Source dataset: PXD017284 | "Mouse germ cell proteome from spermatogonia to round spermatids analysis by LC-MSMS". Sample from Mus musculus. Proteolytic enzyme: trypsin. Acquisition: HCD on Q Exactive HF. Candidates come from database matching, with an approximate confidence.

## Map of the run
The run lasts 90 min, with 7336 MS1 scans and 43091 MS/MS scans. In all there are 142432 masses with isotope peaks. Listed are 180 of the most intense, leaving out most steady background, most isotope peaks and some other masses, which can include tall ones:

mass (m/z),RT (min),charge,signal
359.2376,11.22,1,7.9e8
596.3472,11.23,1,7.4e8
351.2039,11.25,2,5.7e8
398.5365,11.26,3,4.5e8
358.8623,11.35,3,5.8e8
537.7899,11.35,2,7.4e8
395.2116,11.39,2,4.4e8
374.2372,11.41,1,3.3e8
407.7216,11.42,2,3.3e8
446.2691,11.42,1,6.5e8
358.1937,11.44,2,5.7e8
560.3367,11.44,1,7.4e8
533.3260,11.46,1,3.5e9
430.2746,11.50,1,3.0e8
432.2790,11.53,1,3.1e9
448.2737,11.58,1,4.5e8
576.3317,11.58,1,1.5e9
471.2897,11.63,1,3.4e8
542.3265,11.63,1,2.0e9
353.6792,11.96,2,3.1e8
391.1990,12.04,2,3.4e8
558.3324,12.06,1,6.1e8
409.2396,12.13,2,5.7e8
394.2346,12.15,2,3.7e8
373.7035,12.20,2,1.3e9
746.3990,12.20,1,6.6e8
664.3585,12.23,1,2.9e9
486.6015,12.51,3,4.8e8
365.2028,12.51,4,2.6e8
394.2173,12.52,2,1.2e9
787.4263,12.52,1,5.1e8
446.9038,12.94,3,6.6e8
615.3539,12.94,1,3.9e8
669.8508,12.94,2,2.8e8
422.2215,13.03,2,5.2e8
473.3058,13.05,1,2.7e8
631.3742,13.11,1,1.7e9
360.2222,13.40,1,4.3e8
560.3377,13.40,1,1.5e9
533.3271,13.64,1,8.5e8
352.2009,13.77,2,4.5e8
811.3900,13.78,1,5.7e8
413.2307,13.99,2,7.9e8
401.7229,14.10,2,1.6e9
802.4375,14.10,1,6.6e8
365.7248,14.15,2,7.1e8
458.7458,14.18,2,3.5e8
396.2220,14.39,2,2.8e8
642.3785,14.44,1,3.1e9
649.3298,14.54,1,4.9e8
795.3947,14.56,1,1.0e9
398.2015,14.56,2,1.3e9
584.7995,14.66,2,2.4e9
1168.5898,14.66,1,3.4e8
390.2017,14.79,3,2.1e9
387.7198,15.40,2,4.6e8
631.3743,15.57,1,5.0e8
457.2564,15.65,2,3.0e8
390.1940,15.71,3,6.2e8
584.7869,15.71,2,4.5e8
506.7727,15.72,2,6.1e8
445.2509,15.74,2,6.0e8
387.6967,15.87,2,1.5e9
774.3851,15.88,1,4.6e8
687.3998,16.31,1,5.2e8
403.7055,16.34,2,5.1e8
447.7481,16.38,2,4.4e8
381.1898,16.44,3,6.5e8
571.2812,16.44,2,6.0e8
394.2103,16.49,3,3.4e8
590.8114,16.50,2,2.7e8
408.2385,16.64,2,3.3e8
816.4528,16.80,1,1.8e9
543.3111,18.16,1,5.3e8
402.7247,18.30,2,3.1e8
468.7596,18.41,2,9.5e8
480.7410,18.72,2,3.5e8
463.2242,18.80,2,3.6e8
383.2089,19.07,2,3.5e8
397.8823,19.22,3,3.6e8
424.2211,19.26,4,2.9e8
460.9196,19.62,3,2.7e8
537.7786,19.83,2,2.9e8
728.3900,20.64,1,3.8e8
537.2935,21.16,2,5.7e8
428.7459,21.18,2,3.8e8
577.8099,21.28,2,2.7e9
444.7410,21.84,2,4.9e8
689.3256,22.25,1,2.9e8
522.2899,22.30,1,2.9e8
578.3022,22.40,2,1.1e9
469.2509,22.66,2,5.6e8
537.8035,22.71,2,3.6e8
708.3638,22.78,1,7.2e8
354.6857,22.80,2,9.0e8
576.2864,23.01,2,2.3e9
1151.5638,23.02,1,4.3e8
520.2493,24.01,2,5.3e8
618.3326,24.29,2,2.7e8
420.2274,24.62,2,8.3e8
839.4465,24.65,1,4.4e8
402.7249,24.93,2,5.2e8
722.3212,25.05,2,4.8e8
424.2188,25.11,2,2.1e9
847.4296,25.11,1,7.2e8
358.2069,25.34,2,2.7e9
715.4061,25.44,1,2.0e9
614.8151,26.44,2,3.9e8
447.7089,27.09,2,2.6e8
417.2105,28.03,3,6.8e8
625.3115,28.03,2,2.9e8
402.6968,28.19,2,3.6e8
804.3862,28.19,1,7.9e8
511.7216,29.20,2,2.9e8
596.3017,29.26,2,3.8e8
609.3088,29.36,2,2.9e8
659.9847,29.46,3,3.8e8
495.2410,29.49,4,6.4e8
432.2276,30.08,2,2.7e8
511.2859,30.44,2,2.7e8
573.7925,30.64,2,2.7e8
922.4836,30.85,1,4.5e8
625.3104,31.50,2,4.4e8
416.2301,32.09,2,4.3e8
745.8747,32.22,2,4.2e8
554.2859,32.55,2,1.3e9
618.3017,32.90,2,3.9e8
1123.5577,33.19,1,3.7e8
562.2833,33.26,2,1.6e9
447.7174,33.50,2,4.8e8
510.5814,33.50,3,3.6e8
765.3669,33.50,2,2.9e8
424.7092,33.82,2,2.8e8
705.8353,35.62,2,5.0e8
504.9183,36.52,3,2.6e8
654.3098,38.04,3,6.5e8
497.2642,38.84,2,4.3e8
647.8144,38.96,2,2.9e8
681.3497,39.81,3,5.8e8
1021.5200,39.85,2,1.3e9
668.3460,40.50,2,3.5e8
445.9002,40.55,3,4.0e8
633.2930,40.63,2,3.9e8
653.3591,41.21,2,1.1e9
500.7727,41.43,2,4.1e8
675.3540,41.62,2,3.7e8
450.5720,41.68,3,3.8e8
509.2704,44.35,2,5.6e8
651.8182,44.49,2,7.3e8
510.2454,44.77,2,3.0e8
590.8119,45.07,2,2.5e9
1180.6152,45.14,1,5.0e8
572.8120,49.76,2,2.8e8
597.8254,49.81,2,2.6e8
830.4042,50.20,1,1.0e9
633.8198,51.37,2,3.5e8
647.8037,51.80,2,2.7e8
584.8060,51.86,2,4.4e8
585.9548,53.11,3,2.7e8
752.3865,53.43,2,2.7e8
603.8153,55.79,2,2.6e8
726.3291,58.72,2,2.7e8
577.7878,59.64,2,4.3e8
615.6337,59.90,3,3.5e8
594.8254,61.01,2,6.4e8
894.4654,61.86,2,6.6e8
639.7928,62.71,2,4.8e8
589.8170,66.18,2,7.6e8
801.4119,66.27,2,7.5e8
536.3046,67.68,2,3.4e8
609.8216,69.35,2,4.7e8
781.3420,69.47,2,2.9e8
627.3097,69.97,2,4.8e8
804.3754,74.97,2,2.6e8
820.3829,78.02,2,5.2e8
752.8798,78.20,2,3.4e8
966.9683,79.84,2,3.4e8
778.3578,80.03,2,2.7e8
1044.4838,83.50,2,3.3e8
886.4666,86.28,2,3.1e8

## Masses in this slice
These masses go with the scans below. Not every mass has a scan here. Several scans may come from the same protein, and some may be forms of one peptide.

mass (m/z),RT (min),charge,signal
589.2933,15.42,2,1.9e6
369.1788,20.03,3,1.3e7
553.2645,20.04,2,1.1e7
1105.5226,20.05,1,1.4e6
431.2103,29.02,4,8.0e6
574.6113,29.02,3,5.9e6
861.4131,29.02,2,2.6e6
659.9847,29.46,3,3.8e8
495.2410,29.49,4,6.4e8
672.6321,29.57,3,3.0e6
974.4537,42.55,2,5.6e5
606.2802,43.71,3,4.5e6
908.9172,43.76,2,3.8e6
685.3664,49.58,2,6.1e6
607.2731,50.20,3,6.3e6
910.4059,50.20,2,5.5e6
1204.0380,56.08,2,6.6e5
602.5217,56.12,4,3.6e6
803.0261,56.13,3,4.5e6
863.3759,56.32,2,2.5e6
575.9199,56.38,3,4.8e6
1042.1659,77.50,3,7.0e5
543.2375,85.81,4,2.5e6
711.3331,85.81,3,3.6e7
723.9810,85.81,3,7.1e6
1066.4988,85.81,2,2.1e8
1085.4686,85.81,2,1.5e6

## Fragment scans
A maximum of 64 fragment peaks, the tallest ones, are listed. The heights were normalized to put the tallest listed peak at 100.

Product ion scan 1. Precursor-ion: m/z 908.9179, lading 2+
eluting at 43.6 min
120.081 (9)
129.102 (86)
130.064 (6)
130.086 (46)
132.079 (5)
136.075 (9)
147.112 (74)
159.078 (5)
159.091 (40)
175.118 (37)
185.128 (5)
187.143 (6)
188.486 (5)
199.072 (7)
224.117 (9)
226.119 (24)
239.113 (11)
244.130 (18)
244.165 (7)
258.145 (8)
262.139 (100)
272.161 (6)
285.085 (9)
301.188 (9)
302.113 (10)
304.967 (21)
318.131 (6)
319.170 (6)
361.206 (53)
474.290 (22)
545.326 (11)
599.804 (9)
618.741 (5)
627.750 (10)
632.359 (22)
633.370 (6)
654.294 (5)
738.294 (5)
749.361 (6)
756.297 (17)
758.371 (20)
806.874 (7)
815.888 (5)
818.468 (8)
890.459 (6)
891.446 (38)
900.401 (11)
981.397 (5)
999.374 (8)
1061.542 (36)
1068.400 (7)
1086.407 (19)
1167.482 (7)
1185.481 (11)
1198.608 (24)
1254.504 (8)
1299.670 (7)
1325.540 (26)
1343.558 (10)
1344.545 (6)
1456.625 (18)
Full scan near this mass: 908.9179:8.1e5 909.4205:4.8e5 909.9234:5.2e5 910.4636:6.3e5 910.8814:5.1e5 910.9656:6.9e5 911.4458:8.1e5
Fragment ions:
mz,ion
147.11,y1 +K
262.14,y2 +D
361.21,y3 +V
474.29,y4 +L
545.33,y5 +A
632.36,y6 +S
818.47,y8 +SV
1061.54,y10 +NE
1198.61,y11 +H
599.80,y11^2
1299.67,y12 +T
758.37,y14^2 +SE
815.89,y15^2 +D
302.11,b2 +WD
756.30,b6
999.37,b8 +NE
1086.41,b9 +S
1185.48,b10 +V
1343.56,b12 +SA
1456.63,b13 +L
129.10,y1-H2O
130.09,y1-NH3
244.13,y2-H2O
749.36,y14-H2O^2
806.87,y15-H2O^2
738.29,b6-H2O
1068.40,b9-H2O
1167.48,b10-H2O
1254.50,b11-H2O
627.75,b11-H2O^2
1325.54,b12-H2O
900.40,parent-NH3^2
159.08,internal SA
185.13,internal AL
239.11,internal TH
258.15,internal VSA
272.16,internal SAL
318.13,internal SET
159.09,imm(W)
Top candidate: WDSETHNESVSALVDK, 99%
Source protein: Condensin complex subunit 2 (Ncaph, Q8C156)

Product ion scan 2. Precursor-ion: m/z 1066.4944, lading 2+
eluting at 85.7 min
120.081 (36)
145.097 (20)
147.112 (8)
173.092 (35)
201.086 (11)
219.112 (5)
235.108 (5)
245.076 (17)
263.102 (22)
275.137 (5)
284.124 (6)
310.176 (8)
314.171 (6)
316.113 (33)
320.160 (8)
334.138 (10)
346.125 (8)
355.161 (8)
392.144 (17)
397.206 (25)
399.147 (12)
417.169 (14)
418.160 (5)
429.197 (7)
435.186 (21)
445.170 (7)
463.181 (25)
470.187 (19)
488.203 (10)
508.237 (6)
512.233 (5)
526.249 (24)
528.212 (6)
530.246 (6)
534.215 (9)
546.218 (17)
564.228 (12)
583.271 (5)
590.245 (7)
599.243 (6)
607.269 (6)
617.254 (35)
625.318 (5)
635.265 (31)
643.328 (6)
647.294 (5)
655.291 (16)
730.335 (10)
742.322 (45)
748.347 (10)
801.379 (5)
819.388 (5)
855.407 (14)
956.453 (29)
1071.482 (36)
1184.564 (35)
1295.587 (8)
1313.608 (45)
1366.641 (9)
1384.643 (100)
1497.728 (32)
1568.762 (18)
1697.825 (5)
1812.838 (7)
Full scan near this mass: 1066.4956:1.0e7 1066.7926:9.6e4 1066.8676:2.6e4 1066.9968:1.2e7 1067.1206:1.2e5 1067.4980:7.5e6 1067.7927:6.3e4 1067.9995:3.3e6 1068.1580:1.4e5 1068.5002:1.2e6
Fragment ions:
mz,ion
147.11,y1 +K
310.18,y2 +Y
397.21,y3 +S
526.25,y4 +E
655.29,y5 +E
742.32,y6 +S
855.41,y7 +L
956.45,y8 +T
1071.48,y9 +D
1184.56,y10 +L
1313.61,y11 +E
1384.64,y12 +A
1497.73,y13 +I
1568.76,y14 +A
1812.84,y16 +DE
173.09,b2 +TA
320.16,b3 +F
435.19,b4 +D
564.23,b5 +E
635.27,b6 +A
748.35,b7 +I
819.39,b8 +A
508.24,y4-H2O
1295.59,y11-H2O
1366.64,y12-H2O
546.22,b5-H2O
617.25,b6-H2O
730.34,b7-H2O
801.38,b8-H2O
145.10,a2
607.27,a6
201.09,internal EA
219.11,internal AF
235.11,internal FD-CO
245.08,internal DE
263.10,internal FD
314.17,internal EAI
316.11,internal DEA
334.14,internal AFD
346.13,internal SEE
392.14,internal FDE
429.20,internal DEAI
463.18,internal AFDE
120.08,imm(F)
Top candidate: TAFDEAIAELDTLSEESYK, 99%
Source protein: 14-3-3 protein zeta/delta (Ywhaz, P63101)

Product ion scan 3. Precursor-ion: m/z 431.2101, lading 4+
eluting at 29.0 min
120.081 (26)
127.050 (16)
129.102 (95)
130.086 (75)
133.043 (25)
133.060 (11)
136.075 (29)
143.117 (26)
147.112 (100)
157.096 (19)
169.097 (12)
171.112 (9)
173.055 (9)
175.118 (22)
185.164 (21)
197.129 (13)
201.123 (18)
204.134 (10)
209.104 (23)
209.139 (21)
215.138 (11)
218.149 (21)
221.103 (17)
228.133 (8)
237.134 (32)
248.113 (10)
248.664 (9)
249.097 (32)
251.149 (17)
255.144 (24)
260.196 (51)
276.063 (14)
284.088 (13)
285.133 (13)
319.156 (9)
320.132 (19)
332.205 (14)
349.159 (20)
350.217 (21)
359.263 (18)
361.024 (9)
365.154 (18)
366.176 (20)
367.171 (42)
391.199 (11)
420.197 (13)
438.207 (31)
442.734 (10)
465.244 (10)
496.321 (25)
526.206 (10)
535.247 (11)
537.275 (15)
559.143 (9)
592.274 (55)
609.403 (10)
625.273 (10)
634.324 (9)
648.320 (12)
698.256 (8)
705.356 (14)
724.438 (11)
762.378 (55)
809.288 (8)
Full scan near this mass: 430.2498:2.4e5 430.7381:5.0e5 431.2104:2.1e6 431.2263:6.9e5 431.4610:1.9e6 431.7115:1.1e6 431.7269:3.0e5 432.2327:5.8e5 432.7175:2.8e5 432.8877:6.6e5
Fragment ions:
mz,ion
147.11,y1 +K
260.20,y2 +L
359.26,y3 +V
496.32,y4 +H
248.66,y4^2
609.40,y5 +I
724.44,y6 +D
442.73,y7^2 +C[Carbamidomethyl]
367.17,b3 +TQH
438.21,b4 +A
537.28,b5 +V
129.10,y1-H2O
130.09,y1-NH3
349.16,b3-H2O
420.20,b4-H2O
350.22,internal IHV
366.18,internal DIH
465.24,internal DIHV
526.21,internal C[Carbamidomethyl]DIH
133.04,imm(C(cam))
Top candidate: TQHAVEGDC[Carbamidomethyl]DIHVLK, 99%
Source protein: Alpha-2-HS-glycoprotein (AHSG, P12763, Bos taurus), a common contaminant

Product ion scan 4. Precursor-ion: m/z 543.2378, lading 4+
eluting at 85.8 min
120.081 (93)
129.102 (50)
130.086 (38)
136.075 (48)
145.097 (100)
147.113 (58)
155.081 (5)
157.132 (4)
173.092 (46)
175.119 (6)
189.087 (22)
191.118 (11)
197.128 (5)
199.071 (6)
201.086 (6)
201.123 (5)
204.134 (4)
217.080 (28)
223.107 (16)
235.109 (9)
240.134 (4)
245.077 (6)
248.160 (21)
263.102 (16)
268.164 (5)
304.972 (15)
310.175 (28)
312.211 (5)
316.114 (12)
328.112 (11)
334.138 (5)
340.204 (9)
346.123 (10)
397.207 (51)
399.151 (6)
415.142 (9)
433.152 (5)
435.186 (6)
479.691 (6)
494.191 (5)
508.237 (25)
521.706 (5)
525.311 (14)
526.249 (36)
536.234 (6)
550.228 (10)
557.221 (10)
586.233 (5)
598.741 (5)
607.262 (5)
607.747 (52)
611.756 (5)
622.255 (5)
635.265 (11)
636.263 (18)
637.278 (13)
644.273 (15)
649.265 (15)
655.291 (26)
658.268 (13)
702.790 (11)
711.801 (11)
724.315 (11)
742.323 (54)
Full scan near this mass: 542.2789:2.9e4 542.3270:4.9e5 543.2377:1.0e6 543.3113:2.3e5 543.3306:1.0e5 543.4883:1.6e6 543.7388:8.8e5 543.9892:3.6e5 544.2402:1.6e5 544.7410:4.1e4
Compared with scan 2, the neutral mass is about 37.95 Da heavier. Shared peaks include that scan's b4, b6, y1, y2, y3, y4, y5 and y6.
Fragment ions:
mz,ion
147.11,y1 +K
310.18,y2 +Y
397.21,y3 +S
526.25,y4 +E
655.29,y5 +E
742.32,y6 +S
711.80,y12^2
173.09,b2 +TA
435.19,b4 +FD
635.27,b6 +EA
129.10,y1-H2O
130.09,y1-NH3
508.24,y4-H2O
637.28,y5-H2O
724.32,y6-H2O
155.08,b2-H2O
145.10,a2
189.09,internal SE-CO
199.07,internal SE-H2O
201.09,internal EA
201.12,internal LS
217.08,internal SE
235.11,internal FD-CO
245.08,internal DE
263.10,internal FD
316.11,internal DEA
328.11,internal SEE-H2O
334.14,internal AFD
346.12,internal SEE
433.15,internal SEES
120.08,imm(F)
136.08,imm(Y)
Top candidate: TAFDEAIAELDTLSEESYK with a potassium ion in place of a proton (+37.956 Da) (unlocalised), 90%
Source protein: 14-3-3 protein zeta/delta (Ywhaz, P63101)

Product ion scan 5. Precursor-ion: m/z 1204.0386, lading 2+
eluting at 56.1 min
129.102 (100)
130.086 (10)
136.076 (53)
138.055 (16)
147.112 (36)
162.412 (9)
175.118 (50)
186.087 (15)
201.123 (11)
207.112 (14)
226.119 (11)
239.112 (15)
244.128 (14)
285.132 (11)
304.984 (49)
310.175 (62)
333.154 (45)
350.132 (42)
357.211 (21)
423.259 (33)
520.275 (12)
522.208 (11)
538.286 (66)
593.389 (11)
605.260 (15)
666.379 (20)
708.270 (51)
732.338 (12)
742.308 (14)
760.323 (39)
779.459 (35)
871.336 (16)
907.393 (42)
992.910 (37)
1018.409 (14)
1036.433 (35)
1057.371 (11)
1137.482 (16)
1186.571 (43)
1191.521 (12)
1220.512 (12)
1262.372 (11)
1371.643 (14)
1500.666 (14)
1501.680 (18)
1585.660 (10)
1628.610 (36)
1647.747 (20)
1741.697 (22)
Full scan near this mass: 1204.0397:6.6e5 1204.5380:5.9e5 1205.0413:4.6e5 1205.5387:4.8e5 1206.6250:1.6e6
Fragment ions:
mz,ion
147.11,y1 +K
310.18,y2 +Y
423.26,y3 +I
538.29,y4 +D
666.38,y5 +K
779.46,y6 +I
1371.64,y11
1647.75,y13 +FE
350.13,b3 +AYD
760.32,b7
907.39,b8 +F
1036.43,b9 +E
1137.48,b10 +T
1628.61,b14
1741.70,b15 +I
992.91,b17^2 +KD
129.10,y1-H2O
130.09,y1-NH3
520.28,y4-H2O
605.26,b6-H2O
742.31,b7-H2O
1220.51,b11-H2O
207.11,a2
239.11,internal TH
244.13,internal KD
285.13,internal HF
357.21,internal DIK
136.08,imm(Y)
Top candidate: AYDATTHFETTC[Carbamidomethyl]DDIKDIYK, 99%
Source protein: Rab GDP dissociation inhibitor beta (Gdi2, Q61598)

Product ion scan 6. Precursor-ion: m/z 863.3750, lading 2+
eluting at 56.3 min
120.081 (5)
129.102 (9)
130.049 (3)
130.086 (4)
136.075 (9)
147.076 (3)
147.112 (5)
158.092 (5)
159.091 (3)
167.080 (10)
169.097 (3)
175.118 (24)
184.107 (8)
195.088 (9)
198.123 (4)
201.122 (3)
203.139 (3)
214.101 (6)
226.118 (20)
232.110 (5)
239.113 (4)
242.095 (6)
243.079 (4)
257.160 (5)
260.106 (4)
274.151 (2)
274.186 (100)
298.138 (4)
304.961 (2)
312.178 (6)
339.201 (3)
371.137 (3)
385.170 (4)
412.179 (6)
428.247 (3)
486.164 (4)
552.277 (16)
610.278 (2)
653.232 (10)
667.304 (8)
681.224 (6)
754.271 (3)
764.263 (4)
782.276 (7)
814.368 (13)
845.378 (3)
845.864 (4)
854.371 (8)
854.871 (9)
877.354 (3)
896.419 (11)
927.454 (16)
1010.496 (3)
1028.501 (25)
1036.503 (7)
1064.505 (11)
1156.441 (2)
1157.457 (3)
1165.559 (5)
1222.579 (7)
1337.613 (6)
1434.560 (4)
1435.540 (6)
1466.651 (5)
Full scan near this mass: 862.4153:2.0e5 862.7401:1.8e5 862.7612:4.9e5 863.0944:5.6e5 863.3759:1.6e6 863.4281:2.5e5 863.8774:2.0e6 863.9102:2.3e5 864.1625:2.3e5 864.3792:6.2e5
Fragment ions:
mz,ion
175.12,y1 +R
274.19,y2 +V
552.28,y4 +YD
667.30,y5 +D
814.37,y6 +F
927.45,y7 +L
1028.50,y8 +T
1165.56,y9 +H
1222.58,y10 +G
1337.61,y11 +D
1466.65,y12 +E
260.11,b2 +QM
158.09,y1-NH3
257.16,y2-NH3
1010.50,y8-H2O
242.10,b2-H2O
243.08,b2-NH3
371.14,b3-H2O
486.16,b4-H2O
681.22,b6-NH3
782.28,b7-NH3
1157.46,b10-NH3
1434.56,b12-H2O
1435.54,b12-NH3
232.11,a2
854.37,parent-H2O^2
854.87,parent-NH3^2
195.09,internal GH
239.11,internal HT
120.08,imm(F)
136.08,imm(Y)
Top candidate: QMEDGHTLFDYDVR, 99%
Source protein: E3 ubiquitin-protein ligase UHRF1 (Uhrf1, Q8VDF2)

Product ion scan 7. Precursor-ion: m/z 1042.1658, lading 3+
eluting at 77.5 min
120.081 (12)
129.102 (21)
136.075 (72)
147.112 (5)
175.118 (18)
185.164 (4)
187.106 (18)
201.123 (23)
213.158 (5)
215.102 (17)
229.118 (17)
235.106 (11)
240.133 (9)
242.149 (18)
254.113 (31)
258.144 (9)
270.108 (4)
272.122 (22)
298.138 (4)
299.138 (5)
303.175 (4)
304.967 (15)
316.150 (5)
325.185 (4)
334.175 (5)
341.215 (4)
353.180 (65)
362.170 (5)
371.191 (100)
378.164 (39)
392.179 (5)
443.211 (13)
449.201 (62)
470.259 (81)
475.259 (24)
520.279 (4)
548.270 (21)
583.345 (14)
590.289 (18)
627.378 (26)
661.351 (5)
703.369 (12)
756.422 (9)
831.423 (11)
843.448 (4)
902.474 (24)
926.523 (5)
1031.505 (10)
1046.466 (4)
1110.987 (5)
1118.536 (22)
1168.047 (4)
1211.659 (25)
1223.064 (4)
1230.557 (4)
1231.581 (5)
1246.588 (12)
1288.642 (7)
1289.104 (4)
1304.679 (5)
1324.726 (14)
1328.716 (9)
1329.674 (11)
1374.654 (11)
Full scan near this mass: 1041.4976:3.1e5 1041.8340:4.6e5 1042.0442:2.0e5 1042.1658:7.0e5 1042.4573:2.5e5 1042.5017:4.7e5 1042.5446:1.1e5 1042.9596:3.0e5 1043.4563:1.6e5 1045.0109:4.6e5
Fragment ions:
mz,ion
175.12,y1 +R
303.18,y2 +Q
475.26,y4 +TA
590.29,y5 +D
703.37,y6 +I
831.42,y7 +Q
902.47,y8 +A
1031.51,y9 +E
1118.54,y10 +S
1246.59,y11 +Q
1374.65,y12 +Q
1046.47,y18^2
1110.99,y19^2 +E
1231.58,y21^2 +QL
215.10,b2 +DV
378.16,b3 +Y
449.20,b4 +A
548.27,b5 +V
661.35,b6 +L
1223.06,y21-NH3^2
187.11,a2
334.18,internal VYA
341.22,internal VLQ
353.18,internal QLE-H2O
371.19,internal QLE
443.21,internal LEAE
136.08,imm(Y)
Top candidate: DVYAVLQLEAEEKEMQQSEAQIDTAQR at M+2, 99%
Source protein: Probable ATP-dependent RNA helicase DDX27 (Ddx27, Q921N6)

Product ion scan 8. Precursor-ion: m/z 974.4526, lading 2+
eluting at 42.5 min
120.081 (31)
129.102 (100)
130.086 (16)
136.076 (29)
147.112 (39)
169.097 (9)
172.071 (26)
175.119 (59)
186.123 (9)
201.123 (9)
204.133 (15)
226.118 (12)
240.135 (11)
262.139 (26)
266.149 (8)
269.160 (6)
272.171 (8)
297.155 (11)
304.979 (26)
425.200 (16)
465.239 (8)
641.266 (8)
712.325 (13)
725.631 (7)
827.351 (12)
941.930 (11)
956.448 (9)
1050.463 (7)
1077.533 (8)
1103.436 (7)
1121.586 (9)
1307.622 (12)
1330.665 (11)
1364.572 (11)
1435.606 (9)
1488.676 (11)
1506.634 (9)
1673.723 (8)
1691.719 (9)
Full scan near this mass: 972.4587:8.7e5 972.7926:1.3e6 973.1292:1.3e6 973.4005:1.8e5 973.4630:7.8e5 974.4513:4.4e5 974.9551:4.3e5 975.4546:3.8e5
Fragment ions:
mz,ion
147.11,y1 +K
262.14,y2 +D
425.20,y3 +Y
641.27,y5 +SE
712.33,y6 +A
827.35,y7 +D
1103.44,y9 +FE
1364.57,y12 +GGF
1435.61,y13 +A
1506.63,y14 +A
1691.72,y16 +GQ
1121.59,b11
1307.62,b13 +DA
129.10,y1-H2O
130.09,y1-NH3
1673.72,y16-H2O
186.12,internal KG
120.08,imm(F)
136.08,imm(Y)
Top candidate: KKGQAAGGFFEDASEYDK, 99%
Source protein: Probable ATP-dependent RNA helicase DDX27 (Ddx27, Q921N6)

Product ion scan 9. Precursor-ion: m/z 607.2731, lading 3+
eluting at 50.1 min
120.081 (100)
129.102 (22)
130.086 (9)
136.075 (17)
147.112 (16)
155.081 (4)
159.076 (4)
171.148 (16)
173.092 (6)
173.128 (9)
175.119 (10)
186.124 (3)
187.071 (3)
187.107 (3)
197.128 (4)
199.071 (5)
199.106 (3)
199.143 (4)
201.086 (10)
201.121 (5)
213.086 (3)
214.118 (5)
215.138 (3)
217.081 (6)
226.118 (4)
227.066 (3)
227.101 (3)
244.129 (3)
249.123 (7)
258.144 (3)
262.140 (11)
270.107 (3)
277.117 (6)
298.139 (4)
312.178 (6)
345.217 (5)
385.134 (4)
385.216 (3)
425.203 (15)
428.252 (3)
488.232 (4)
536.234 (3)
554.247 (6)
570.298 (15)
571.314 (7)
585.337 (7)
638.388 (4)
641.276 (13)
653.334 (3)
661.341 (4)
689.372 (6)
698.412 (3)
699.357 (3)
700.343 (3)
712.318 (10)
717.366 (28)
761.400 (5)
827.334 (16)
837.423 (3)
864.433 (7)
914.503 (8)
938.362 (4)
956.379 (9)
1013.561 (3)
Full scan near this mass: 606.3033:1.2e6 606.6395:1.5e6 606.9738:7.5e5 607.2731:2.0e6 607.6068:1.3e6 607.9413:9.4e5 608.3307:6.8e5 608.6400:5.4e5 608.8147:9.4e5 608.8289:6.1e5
Against scan 8, this peptide measures about 128.09 Da lighter. Shared peaks include scan 8's y1, y2, y3, y5, y6 and y7.
Fragment ions:
mz,ion
147.11,y1 +K
262.14,y2 +D
425.20,y3 +Y
554.25,y4 +E
641.28,y5 +S
712.32,y6 +A
827.33,y7 +D
956.38,y8 +E
186.12,b2 +KG
385.22,b4 +QA
570.30,b7 +AGG
717.37,b8 +F
864.43,b9 +F
129.10,y1-H2O
130.09,y1-NH3
244.13,y2-H2O
536.23,y4-H2O
938.36,y8-H2O
699.36,b8-H2O
700.34,b8-NH3
488.23,b10-H2O^2
689.37,a8
159.08,internal AS
187.07,internal DA
199.07,internal SE-H2O
217.08,internal SE
249.12,internal FE-CO
277.12,internal FE
120.08,imm(F)
136.08,imm(Y)
Top candidate: KGQAAGGFFEDASEYDK, 99%
Source protein: Probable ATP-dependent RNA helicase DDX27 (Ddx27, Q921N6)

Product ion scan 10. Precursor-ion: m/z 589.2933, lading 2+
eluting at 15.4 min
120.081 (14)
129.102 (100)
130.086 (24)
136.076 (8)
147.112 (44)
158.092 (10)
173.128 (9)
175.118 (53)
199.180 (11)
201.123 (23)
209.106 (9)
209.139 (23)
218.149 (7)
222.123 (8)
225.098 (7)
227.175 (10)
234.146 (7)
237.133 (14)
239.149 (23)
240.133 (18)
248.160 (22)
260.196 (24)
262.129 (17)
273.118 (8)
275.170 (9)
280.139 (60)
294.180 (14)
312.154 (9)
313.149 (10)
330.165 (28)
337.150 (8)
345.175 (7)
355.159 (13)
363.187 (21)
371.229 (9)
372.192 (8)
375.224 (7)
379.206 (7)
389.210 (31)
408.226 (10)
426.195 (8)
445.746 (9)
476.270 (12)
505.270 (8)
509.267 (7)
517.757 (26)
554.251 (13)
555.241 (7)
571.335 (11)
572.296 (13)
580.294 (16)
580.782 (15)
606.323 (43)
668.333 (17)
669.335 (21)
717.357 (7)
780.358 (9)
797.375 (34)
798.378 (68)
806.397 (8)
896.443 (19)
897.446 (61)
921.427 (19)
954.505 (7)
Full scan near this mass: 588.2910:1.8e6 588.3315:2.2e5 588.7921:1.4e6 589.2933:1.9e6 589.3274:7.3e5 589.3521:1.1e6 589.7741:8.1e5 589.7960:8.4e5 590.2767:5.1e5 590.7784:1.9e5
Fragment ions:
mz,ion
147.11,y1 +K
294.18,y2 +F
408.23,y3 +N
509.27,y4 +T
606.32,y5 +P
806.40,y7 +AE
921.43,y8 +D
372.19,b3 +QKD
129.10,y1-H2O
130.09,y1-NH3
717.36,y6-H2O
239.15,b2-H2O
240.13,b2-NH3
355.16,b3-NH3
426.20,b4-NH3
554.25,b5-H2O
555.24,b5-NH3
580.29,parent-H2O^2
580.78,parent-NH3^2
313.15,internal PTN
120.08,imm(F)
Top candidate: QKDAEPTNFK, 99%
Source protein: Condensin complex subunit 2 (Ncaph, Q8C156)

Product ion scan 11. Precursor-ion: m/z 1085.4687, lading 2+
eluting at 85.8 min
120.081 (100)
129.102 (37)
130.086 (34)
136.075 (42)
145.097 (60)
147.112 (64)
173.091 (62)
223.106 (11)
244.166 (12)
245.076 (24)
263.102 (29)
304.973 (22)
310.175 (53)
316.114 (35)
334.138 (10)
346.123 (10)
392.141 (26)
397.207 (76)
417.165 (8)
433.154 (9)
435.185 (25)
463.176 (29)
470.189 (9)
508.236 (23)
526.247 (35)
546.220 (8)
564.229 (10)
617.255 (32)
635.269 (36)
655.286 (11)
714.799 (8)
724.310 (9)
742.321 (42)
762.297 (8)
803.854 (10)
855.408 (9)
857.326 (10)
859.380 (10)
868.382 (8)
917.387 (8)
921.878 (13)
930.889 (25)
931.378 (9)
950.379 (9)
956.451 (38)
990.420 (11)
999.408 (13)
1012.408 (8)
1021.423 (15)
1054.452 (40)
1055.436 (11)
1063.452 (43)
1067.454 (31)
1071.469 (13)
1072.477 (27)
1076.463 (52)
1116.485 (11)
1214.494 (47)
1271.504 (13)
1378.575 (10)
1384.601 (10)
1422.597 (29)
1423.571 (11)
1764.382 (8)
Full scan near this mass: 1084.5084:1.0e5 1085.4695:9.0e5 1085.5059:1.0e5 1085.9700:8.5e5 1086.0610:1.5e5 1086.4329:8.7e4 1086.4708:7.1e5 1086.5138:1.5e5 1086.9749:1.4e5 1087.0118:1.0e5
Compared with scan 2, this peptide measures about 37.95 Da heavier. Recurring here: scan 2's y2, y3, y4, y5, y6, y7, y8 and y9. Shifted by that mass: scan 2's y12 to 1422.60.
Fragment ions:
mz,ion
147.11,y1 +K
310.18,y2 +Y
397.21,y3 +S
526.25,y4 +E
655.29,y5 +E
742.32,y6 +S
855.41,y7 +L
956.45,y8 +T
1071.47,y9 +D
1422.60,y12 +AE[Cation:Ca]L
803.85,y14^2 +AI
868.38,y15^2 +E
173.09,b2 +TA
435.19,b4 +FD
564.23,b5 +E
635.27,b6 +A
1214.49,b11
129.10,y1-H2O
130.09,y1-NH3
508.24,y4-H2O
724.31,y6-H2O
1054.45,y9-NH3
859.38,y15-H2O^2
917.39,y16-NH3^2
990.42,y17-H2O^2
546.22,b5-H2O
617.26,b6-H2O
145.10,a2
1076.46,parent-H2O^2
245.08,internal DE
263.10,internal FD
316.11,internal DEA
334.14,internal AFD
346.12,internal SEE
392.14,internal FDE
433.15,internal SEES
120.08,imm(F)
136.08,imm(Y)
Top candidate: TAFDEAIAELDTLSEESYK plus a calcium ion in place of two protons (+37.947 Da), site not determined, 90%
Source protein: 14-3-3 protein zeta/delta (Ywhaz, P63101)

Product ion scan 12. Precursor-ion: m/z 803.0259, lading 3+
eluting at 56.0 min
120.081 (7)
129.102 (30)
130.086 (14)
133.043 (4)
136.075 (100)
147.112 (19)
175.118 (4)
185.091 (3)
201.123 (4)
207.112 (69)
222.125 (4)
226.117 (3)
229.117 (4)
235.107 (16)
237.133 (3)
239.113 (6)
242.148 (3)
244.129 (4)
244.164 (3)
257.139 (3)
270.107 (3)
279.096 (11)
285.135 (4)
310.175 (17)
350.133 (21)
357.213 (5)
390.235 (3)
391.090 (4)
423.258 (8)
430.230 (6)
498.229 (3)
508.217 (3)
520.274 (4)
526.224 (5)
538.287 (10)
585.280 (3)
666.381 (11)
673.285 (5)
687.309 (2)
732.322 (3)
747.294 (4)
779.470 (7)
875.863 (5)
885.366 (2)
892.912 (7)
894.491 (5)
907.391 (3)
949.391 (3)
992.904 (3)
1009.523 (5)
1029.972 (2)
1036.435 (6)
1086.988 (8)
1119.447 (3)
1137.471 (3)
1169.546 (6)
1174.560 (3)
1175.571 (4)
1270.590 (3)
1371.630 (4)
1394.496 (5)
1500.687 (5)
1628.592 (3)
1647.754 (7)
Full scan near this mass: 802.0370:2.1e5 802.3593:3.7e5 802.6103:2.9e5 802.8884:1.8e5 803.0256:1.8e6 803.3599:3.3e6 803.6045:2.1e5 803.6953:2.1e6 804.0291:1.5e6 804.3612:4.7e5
Same neutral mass as scan 5, in a different charge state and at about the same time. Recurring here: scan 5's y1, y2, y3, y4, y5, y6, y11 and y13.
Fragment ions:
mz,ion
147.11,y1 +K
310.18,y2 +Y
423.26,y3 +I
538.29,y4 +D
666.38,y5 +K
779.47,y6 +I
390.24,y6^2
894.49,y7 +D
1009.52,y8 +D
1169.55,y9 +C[Carbamidomethyl]
585.28,y9^2
1270.59,y10 +T
1371.63,y11 +T
1500.69,y12 +E
1647.75,y13 +F
892.91,y14^2 +H
1086.99,y18^2
235.11,b2 +AY
350.13,b3 +D
907.39,b8
1036.44,b9 +E
1137.47,b10 +T
1628.59,b14
992.90,b17^2 +IKD
129.10,y1-H2O
130.09,y1-NH3
520.27,y4-H2O
207.11,a2
201.12,internal DI-CO
229.12,internal DI
239.11,internal TH
244.13,internal KD
257.14,internal HF-CO
279.10,internal YD
285.14,internal HF
357.21,internal DIK
391.09,internal C[Carbamidomethyl]DD
120.08,imm(F)
133.04,imm(C(cam))
136.08,imm(Y)
Top candidate: AYDATTHFETTC[Carbamidomethyl]DDIKDIYK, 99%
Source protein: Rab GDP dissociation inhibitor beta (Gdi2, Q61598)

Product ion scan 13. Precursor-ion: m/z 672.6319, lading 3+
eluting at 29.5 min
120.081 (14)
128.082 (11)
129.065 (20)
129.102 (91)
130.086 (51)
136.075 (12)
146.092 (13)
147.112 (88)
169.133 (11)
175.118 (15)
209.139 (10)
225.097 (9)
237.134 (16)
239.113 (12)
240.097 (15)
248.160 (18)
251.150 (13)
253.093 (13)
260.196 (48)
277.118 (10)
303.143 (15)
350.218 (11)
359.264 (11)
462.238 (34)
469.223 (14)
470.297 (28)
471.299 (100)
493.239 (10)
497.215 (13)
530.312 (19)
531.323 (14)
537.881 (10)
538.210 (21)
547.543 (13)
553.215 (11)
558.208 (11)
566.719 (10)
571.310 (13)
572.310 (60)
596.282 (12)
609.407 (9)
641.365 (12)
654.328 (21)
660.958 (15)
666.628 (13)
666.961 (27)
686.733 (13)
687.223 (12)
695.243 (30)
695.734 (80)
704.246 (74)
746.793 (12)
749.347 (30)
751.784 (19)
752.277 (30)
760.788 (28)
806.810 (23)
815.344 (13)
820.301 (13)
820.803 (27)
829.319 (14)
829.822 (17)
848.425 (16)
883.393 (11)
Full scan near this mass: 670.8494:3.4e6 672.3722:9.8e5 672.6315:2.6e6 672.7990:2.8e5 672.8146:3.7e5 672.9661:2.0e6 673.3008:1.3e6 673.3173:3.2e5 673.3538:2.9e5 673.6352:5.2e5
Fragment ions:
mz,ion
147.11,y1 +K
260.20,y2 +L
359.26,y3 +V
609.41,y5 +IH
704.25,b12^2
760.79,b13^2 +I
829.32,b14^2 +H
129.10,y1-H2O
130.09,y1-NH3
239.11,b2-H2O
240.10,b2-NH3
303.14,b5-H2O^2
695.24,b12-H2O^2
695.73,b12-NH3^2
751.78,b13-H2O^2
752.28,b13-NH3^2
820.80,b14-NH3^2
666.63,parent-H2O^3
666.96,parent-NH3^3
209.14,internal HV-CO
237.13,internal HV
251.15,internal IH
350.22,internal IHV
829.82,b14^2 isotope
Top candidate: QQTQHAVEGDC[Carbamidomethyl]DIHVLK with a calcium ion in place of two protons (+37.947 Da); the site is not settled, 40%; other, 60%
Source protein: Alpha-2-HS-glycoprotein (AHSG, P12763, Bos taurus), a common contaminant, if the peptide is right

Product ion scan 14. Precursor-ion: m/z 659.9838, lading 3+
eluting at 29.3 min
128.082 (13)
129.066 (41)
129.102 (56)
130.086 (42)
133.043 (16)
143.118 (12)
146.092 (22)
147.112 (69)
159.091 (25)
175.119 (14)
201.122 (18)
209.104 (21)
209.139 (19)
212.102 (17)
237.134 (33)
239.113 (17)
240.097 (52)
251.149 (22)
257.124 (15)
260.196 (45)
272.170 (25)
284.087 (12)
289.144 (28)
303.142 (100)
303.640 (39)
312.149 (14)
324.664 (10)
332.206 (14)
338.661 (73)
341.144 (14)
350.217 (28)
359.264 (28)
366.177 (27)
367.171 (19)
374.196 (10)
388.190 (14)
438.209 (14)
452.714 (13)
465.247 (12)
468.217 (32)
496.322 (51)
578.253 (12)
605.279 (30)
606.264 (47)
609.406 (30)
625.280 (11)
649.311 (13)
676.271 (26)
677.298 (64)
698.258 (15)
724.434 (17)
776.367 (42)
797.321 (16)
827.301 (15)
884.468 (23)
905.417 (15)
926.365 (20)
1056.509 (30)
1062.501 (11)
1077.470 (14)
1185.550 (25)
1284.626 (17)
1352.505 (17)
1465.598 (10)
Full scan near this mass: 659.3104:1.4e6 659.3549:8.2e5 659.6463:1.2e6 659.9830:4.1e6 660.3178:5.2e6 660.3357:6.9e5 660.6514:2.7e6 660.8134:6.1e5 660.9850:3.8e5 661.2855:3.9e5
Compared with scan 3, the neutral mass is about 256.12 Da heavier. Shared peaks include scan 3's y1, y2, y3, y4, y5 and y6.
Fragment ions:
mz,ion
147.11,y1 +K
260.20,y2 +L
359.26,y3 +V
496.32,y4 +H
609.41,y5 +I
724.43,y6 +D
884.47,y7 +C[Carbamidomethyl]
1056.51,y9 +GD
1185.55,y10 +E
1284.63,y11 +V
257.12,b2 +QQ
312.15,b5^2 +TQH
129.10,y1-H2O
130.09,y1-NH3
239.11,b2-H2O
240.10,b2-NH3
341.14,b3-NH3
468.22,b4-H2O
605.28,b5-H2O
606.26,b5-NH3
303.14,b5-H2O^2
677.30,b6-NH3
338.66,b6-H2O^2
776.37,b7-NH3
905.42,b8-NH3
452.71,b8-H2O^2
1352.51,b12-NH3
676.27,b12-H2O^2
1465.60,b13-NH3
209.10,internal HA
209.14,internal HV-CO
237.13,internal HV
251.15,internal IH
350.22,internal IHV
366.18,internal DIH
367.17,internal TQH
438.21,internal TQHA
465.25,internal DIHV
133.04,imm(C(cam))
Top candidate: QQTQHAVEGDC[Carbamidomethyl]DIHVLK, 99%
Source protein: Alpha-2-HS-glycoprotein (AHSG, P12763, Bos taurus), a common contaminant

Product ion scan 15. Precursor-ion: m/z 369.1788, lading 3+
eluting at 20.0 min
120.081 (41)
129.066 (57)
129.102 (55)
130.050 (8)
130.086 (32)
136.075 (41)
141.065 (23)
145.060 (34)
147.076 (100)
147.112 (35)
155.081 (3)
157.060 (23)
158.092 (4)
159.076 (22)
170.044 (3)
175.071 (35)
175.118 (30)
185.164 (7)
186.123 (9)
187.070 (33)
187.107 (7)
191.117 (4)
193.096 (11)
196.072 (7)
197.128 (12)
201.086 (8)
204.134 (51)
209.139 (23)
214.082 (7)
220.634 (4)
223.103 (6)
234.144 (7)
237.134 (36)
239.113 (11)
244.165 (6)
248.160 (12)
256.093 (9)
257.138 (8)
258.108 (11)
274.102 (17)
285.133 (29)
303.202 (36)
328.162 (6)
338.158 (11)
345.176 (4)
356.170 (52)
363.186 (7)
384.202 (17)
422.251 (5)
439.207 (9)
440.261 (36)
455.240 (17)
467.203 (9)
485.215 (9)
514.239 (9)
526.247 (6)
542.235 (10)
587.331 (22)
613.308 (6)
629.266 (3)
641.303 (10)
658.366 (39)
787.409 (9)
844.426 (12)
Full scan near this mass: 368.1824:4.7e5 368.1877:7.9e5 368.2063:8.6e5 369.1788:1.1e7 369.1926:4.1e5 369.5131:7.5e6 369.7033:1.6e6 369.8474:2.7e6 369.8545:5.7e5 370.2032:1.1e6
Fragment ions:
mz,ion
147.11,y1 +K
204.13,y2 +G
303.20,y3 +V
440.26,y4 +H
220.63,y4^2
587.33,y5 +F
658.37,y6 +A
787.41,y7 +E
844.43,y8 +G
175.07,b2 +SS
129.10,y1-H2O
130.09,y1-NH3
186.12,y2-H2O
187.11,y2-NH3
422.25,y4-H2O
157.06,b2-H2O
147.08,a2
256.09,internal SGE-H2O
258.11,internal GEA
274.10,internal SGE
356.17,internal AFH
384.20,internal FHV
455.24,internal AFHV
485.22,internal EAFH
120.08,imm(F)
Top candidate: SSSGEAFHVGK, 99%
Source protein: Alpha-2-HS-glycoprotein (AHSG, P12763, Bos taurus), a common contaminant

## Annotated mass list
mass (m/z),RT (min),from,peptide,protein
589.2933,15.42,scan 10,QKDAEPTNFK,Ncaph
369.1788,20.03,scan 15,SSSGEAFHVGK,"AHSG of Bos taurus, a contaminant"
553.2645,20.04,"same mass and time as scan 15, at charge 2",SSSGEAFHVGK,"AHSG of Bos taurus, a contaminant"
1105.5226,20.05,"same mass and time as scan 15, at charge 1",SSSGEAFHVGK,"AHSG of Bos taurus, a contaminant"
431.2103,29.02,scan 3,TQHAVEGDC[Carbamidomethyl]DIHVLK,"AHSG of Bos taurus, a contaminant"
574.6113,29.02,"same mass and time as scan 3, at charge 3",TQHAVEGDC[Carbamidomethyl]DIHVLK,"AHSG of Bos taurus, a contaminant"
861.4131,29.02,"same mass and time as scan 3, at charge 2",TQHAVEGDC[Carbamidomethyl]DIHVLK,"AHSG of Bos taurus, a contaminant"
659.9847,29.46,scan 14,QQTQHAVEGDC[Carbamidomethyl]DIHVLK,"AHSG of Bos taurus, a contaminant"
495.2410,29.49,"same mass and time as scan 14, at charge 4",QQTQHAVEGDC[Carbamidomethyl]DIHVLK,"AHSG of Bos taurus, a contaminant"
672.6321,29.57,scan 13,"QQTQHAVEGDC[Carbamidomethyl]DIHVLK plus a calcium ion in place of two protons (+37.947 Da), site not determined (only a guess)","AHSG of Bos taurus, a contaminant, if the peptide is right"
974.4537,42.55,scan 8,KKGQAAGGFFEDASEYDK,Ddx27
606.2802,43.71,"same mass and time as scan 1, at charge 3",WDSETHNESVSALVDK,Ncaph
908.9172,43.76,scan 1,WDSETHNESVSALVDK,Ncaph
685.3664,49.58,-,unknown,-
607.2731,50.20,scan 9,KGQAAGGFFEDASEYDK,Ddx27
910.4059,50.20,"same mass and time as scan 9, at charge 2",KGQAAGGFFEDASEYDK,Ddx27
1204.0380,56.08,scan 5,AYDATTHFETTC[Carbamidomethyl]DDIKDIYK,Gdi2
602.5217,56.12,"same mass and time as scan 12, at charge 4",AYDATTHFETTC[Carbamidomethyl]DDIKDIYK,Gdi2
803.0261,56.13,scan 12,AYDATTHFETTC[Carbamidomethyl]DDIKDIYK,Gdi2
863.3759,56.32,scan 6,QMEDGHTLFDYDVR,Uhrf1
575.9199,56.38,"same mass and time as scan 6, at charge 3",QMEDGHTLFDYDVR,Uhrf1
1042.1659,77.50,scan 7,DVYAVLQLEAEEKEMQQSEAQIDTAQR at M+2,Ddx27
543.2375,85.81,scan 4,TAFDEAIAELDTLSEESYK + a potassium ion in place of a proton (+37.956 Da) (site open),Ywhaz
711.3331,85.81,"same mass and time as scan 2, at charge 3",TAFDEAIAELDTLSEESYK,Ywhaz
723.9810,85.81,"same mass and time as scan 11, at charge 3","TAFDEAIAELDTLSEESYK, carrying a calcium ion in place of two protons (+37.947 Da) at an undetermined site",Ywhaz
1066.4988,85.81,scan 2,TAFDEAIAELDTLSEESYK,Ywhaz
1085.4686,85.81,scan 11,"TAFDEAIAELDTLSEESYK, carrying a calcium ion in place of two protons (+37.947 Da) at an undetermined site",Ywhaz

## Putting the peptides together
- Scans 1 and 10: 2 peptides of Condensin complex subunit 2 (Ncaph, Q8C156). These scans cover residues 138-147 and 321-336 of its 731 residues.
- Scans 3, 14 and 15: 3 peptides of Alpha-2-HS-glycoprotein (AHSG, P12763, Bos taurus), a common contaminant. These scans cover residues 104-120 and 323-333 of its 359 residues. Scan 13 may belong here too.
- Scans 7, 8 and 9: 3 peptides of Probable ATP-dependent RNA helicase DDX27 (Ddx27, Q921N6). These scans cover residues 165-182 and 575-601 of its 760 residues.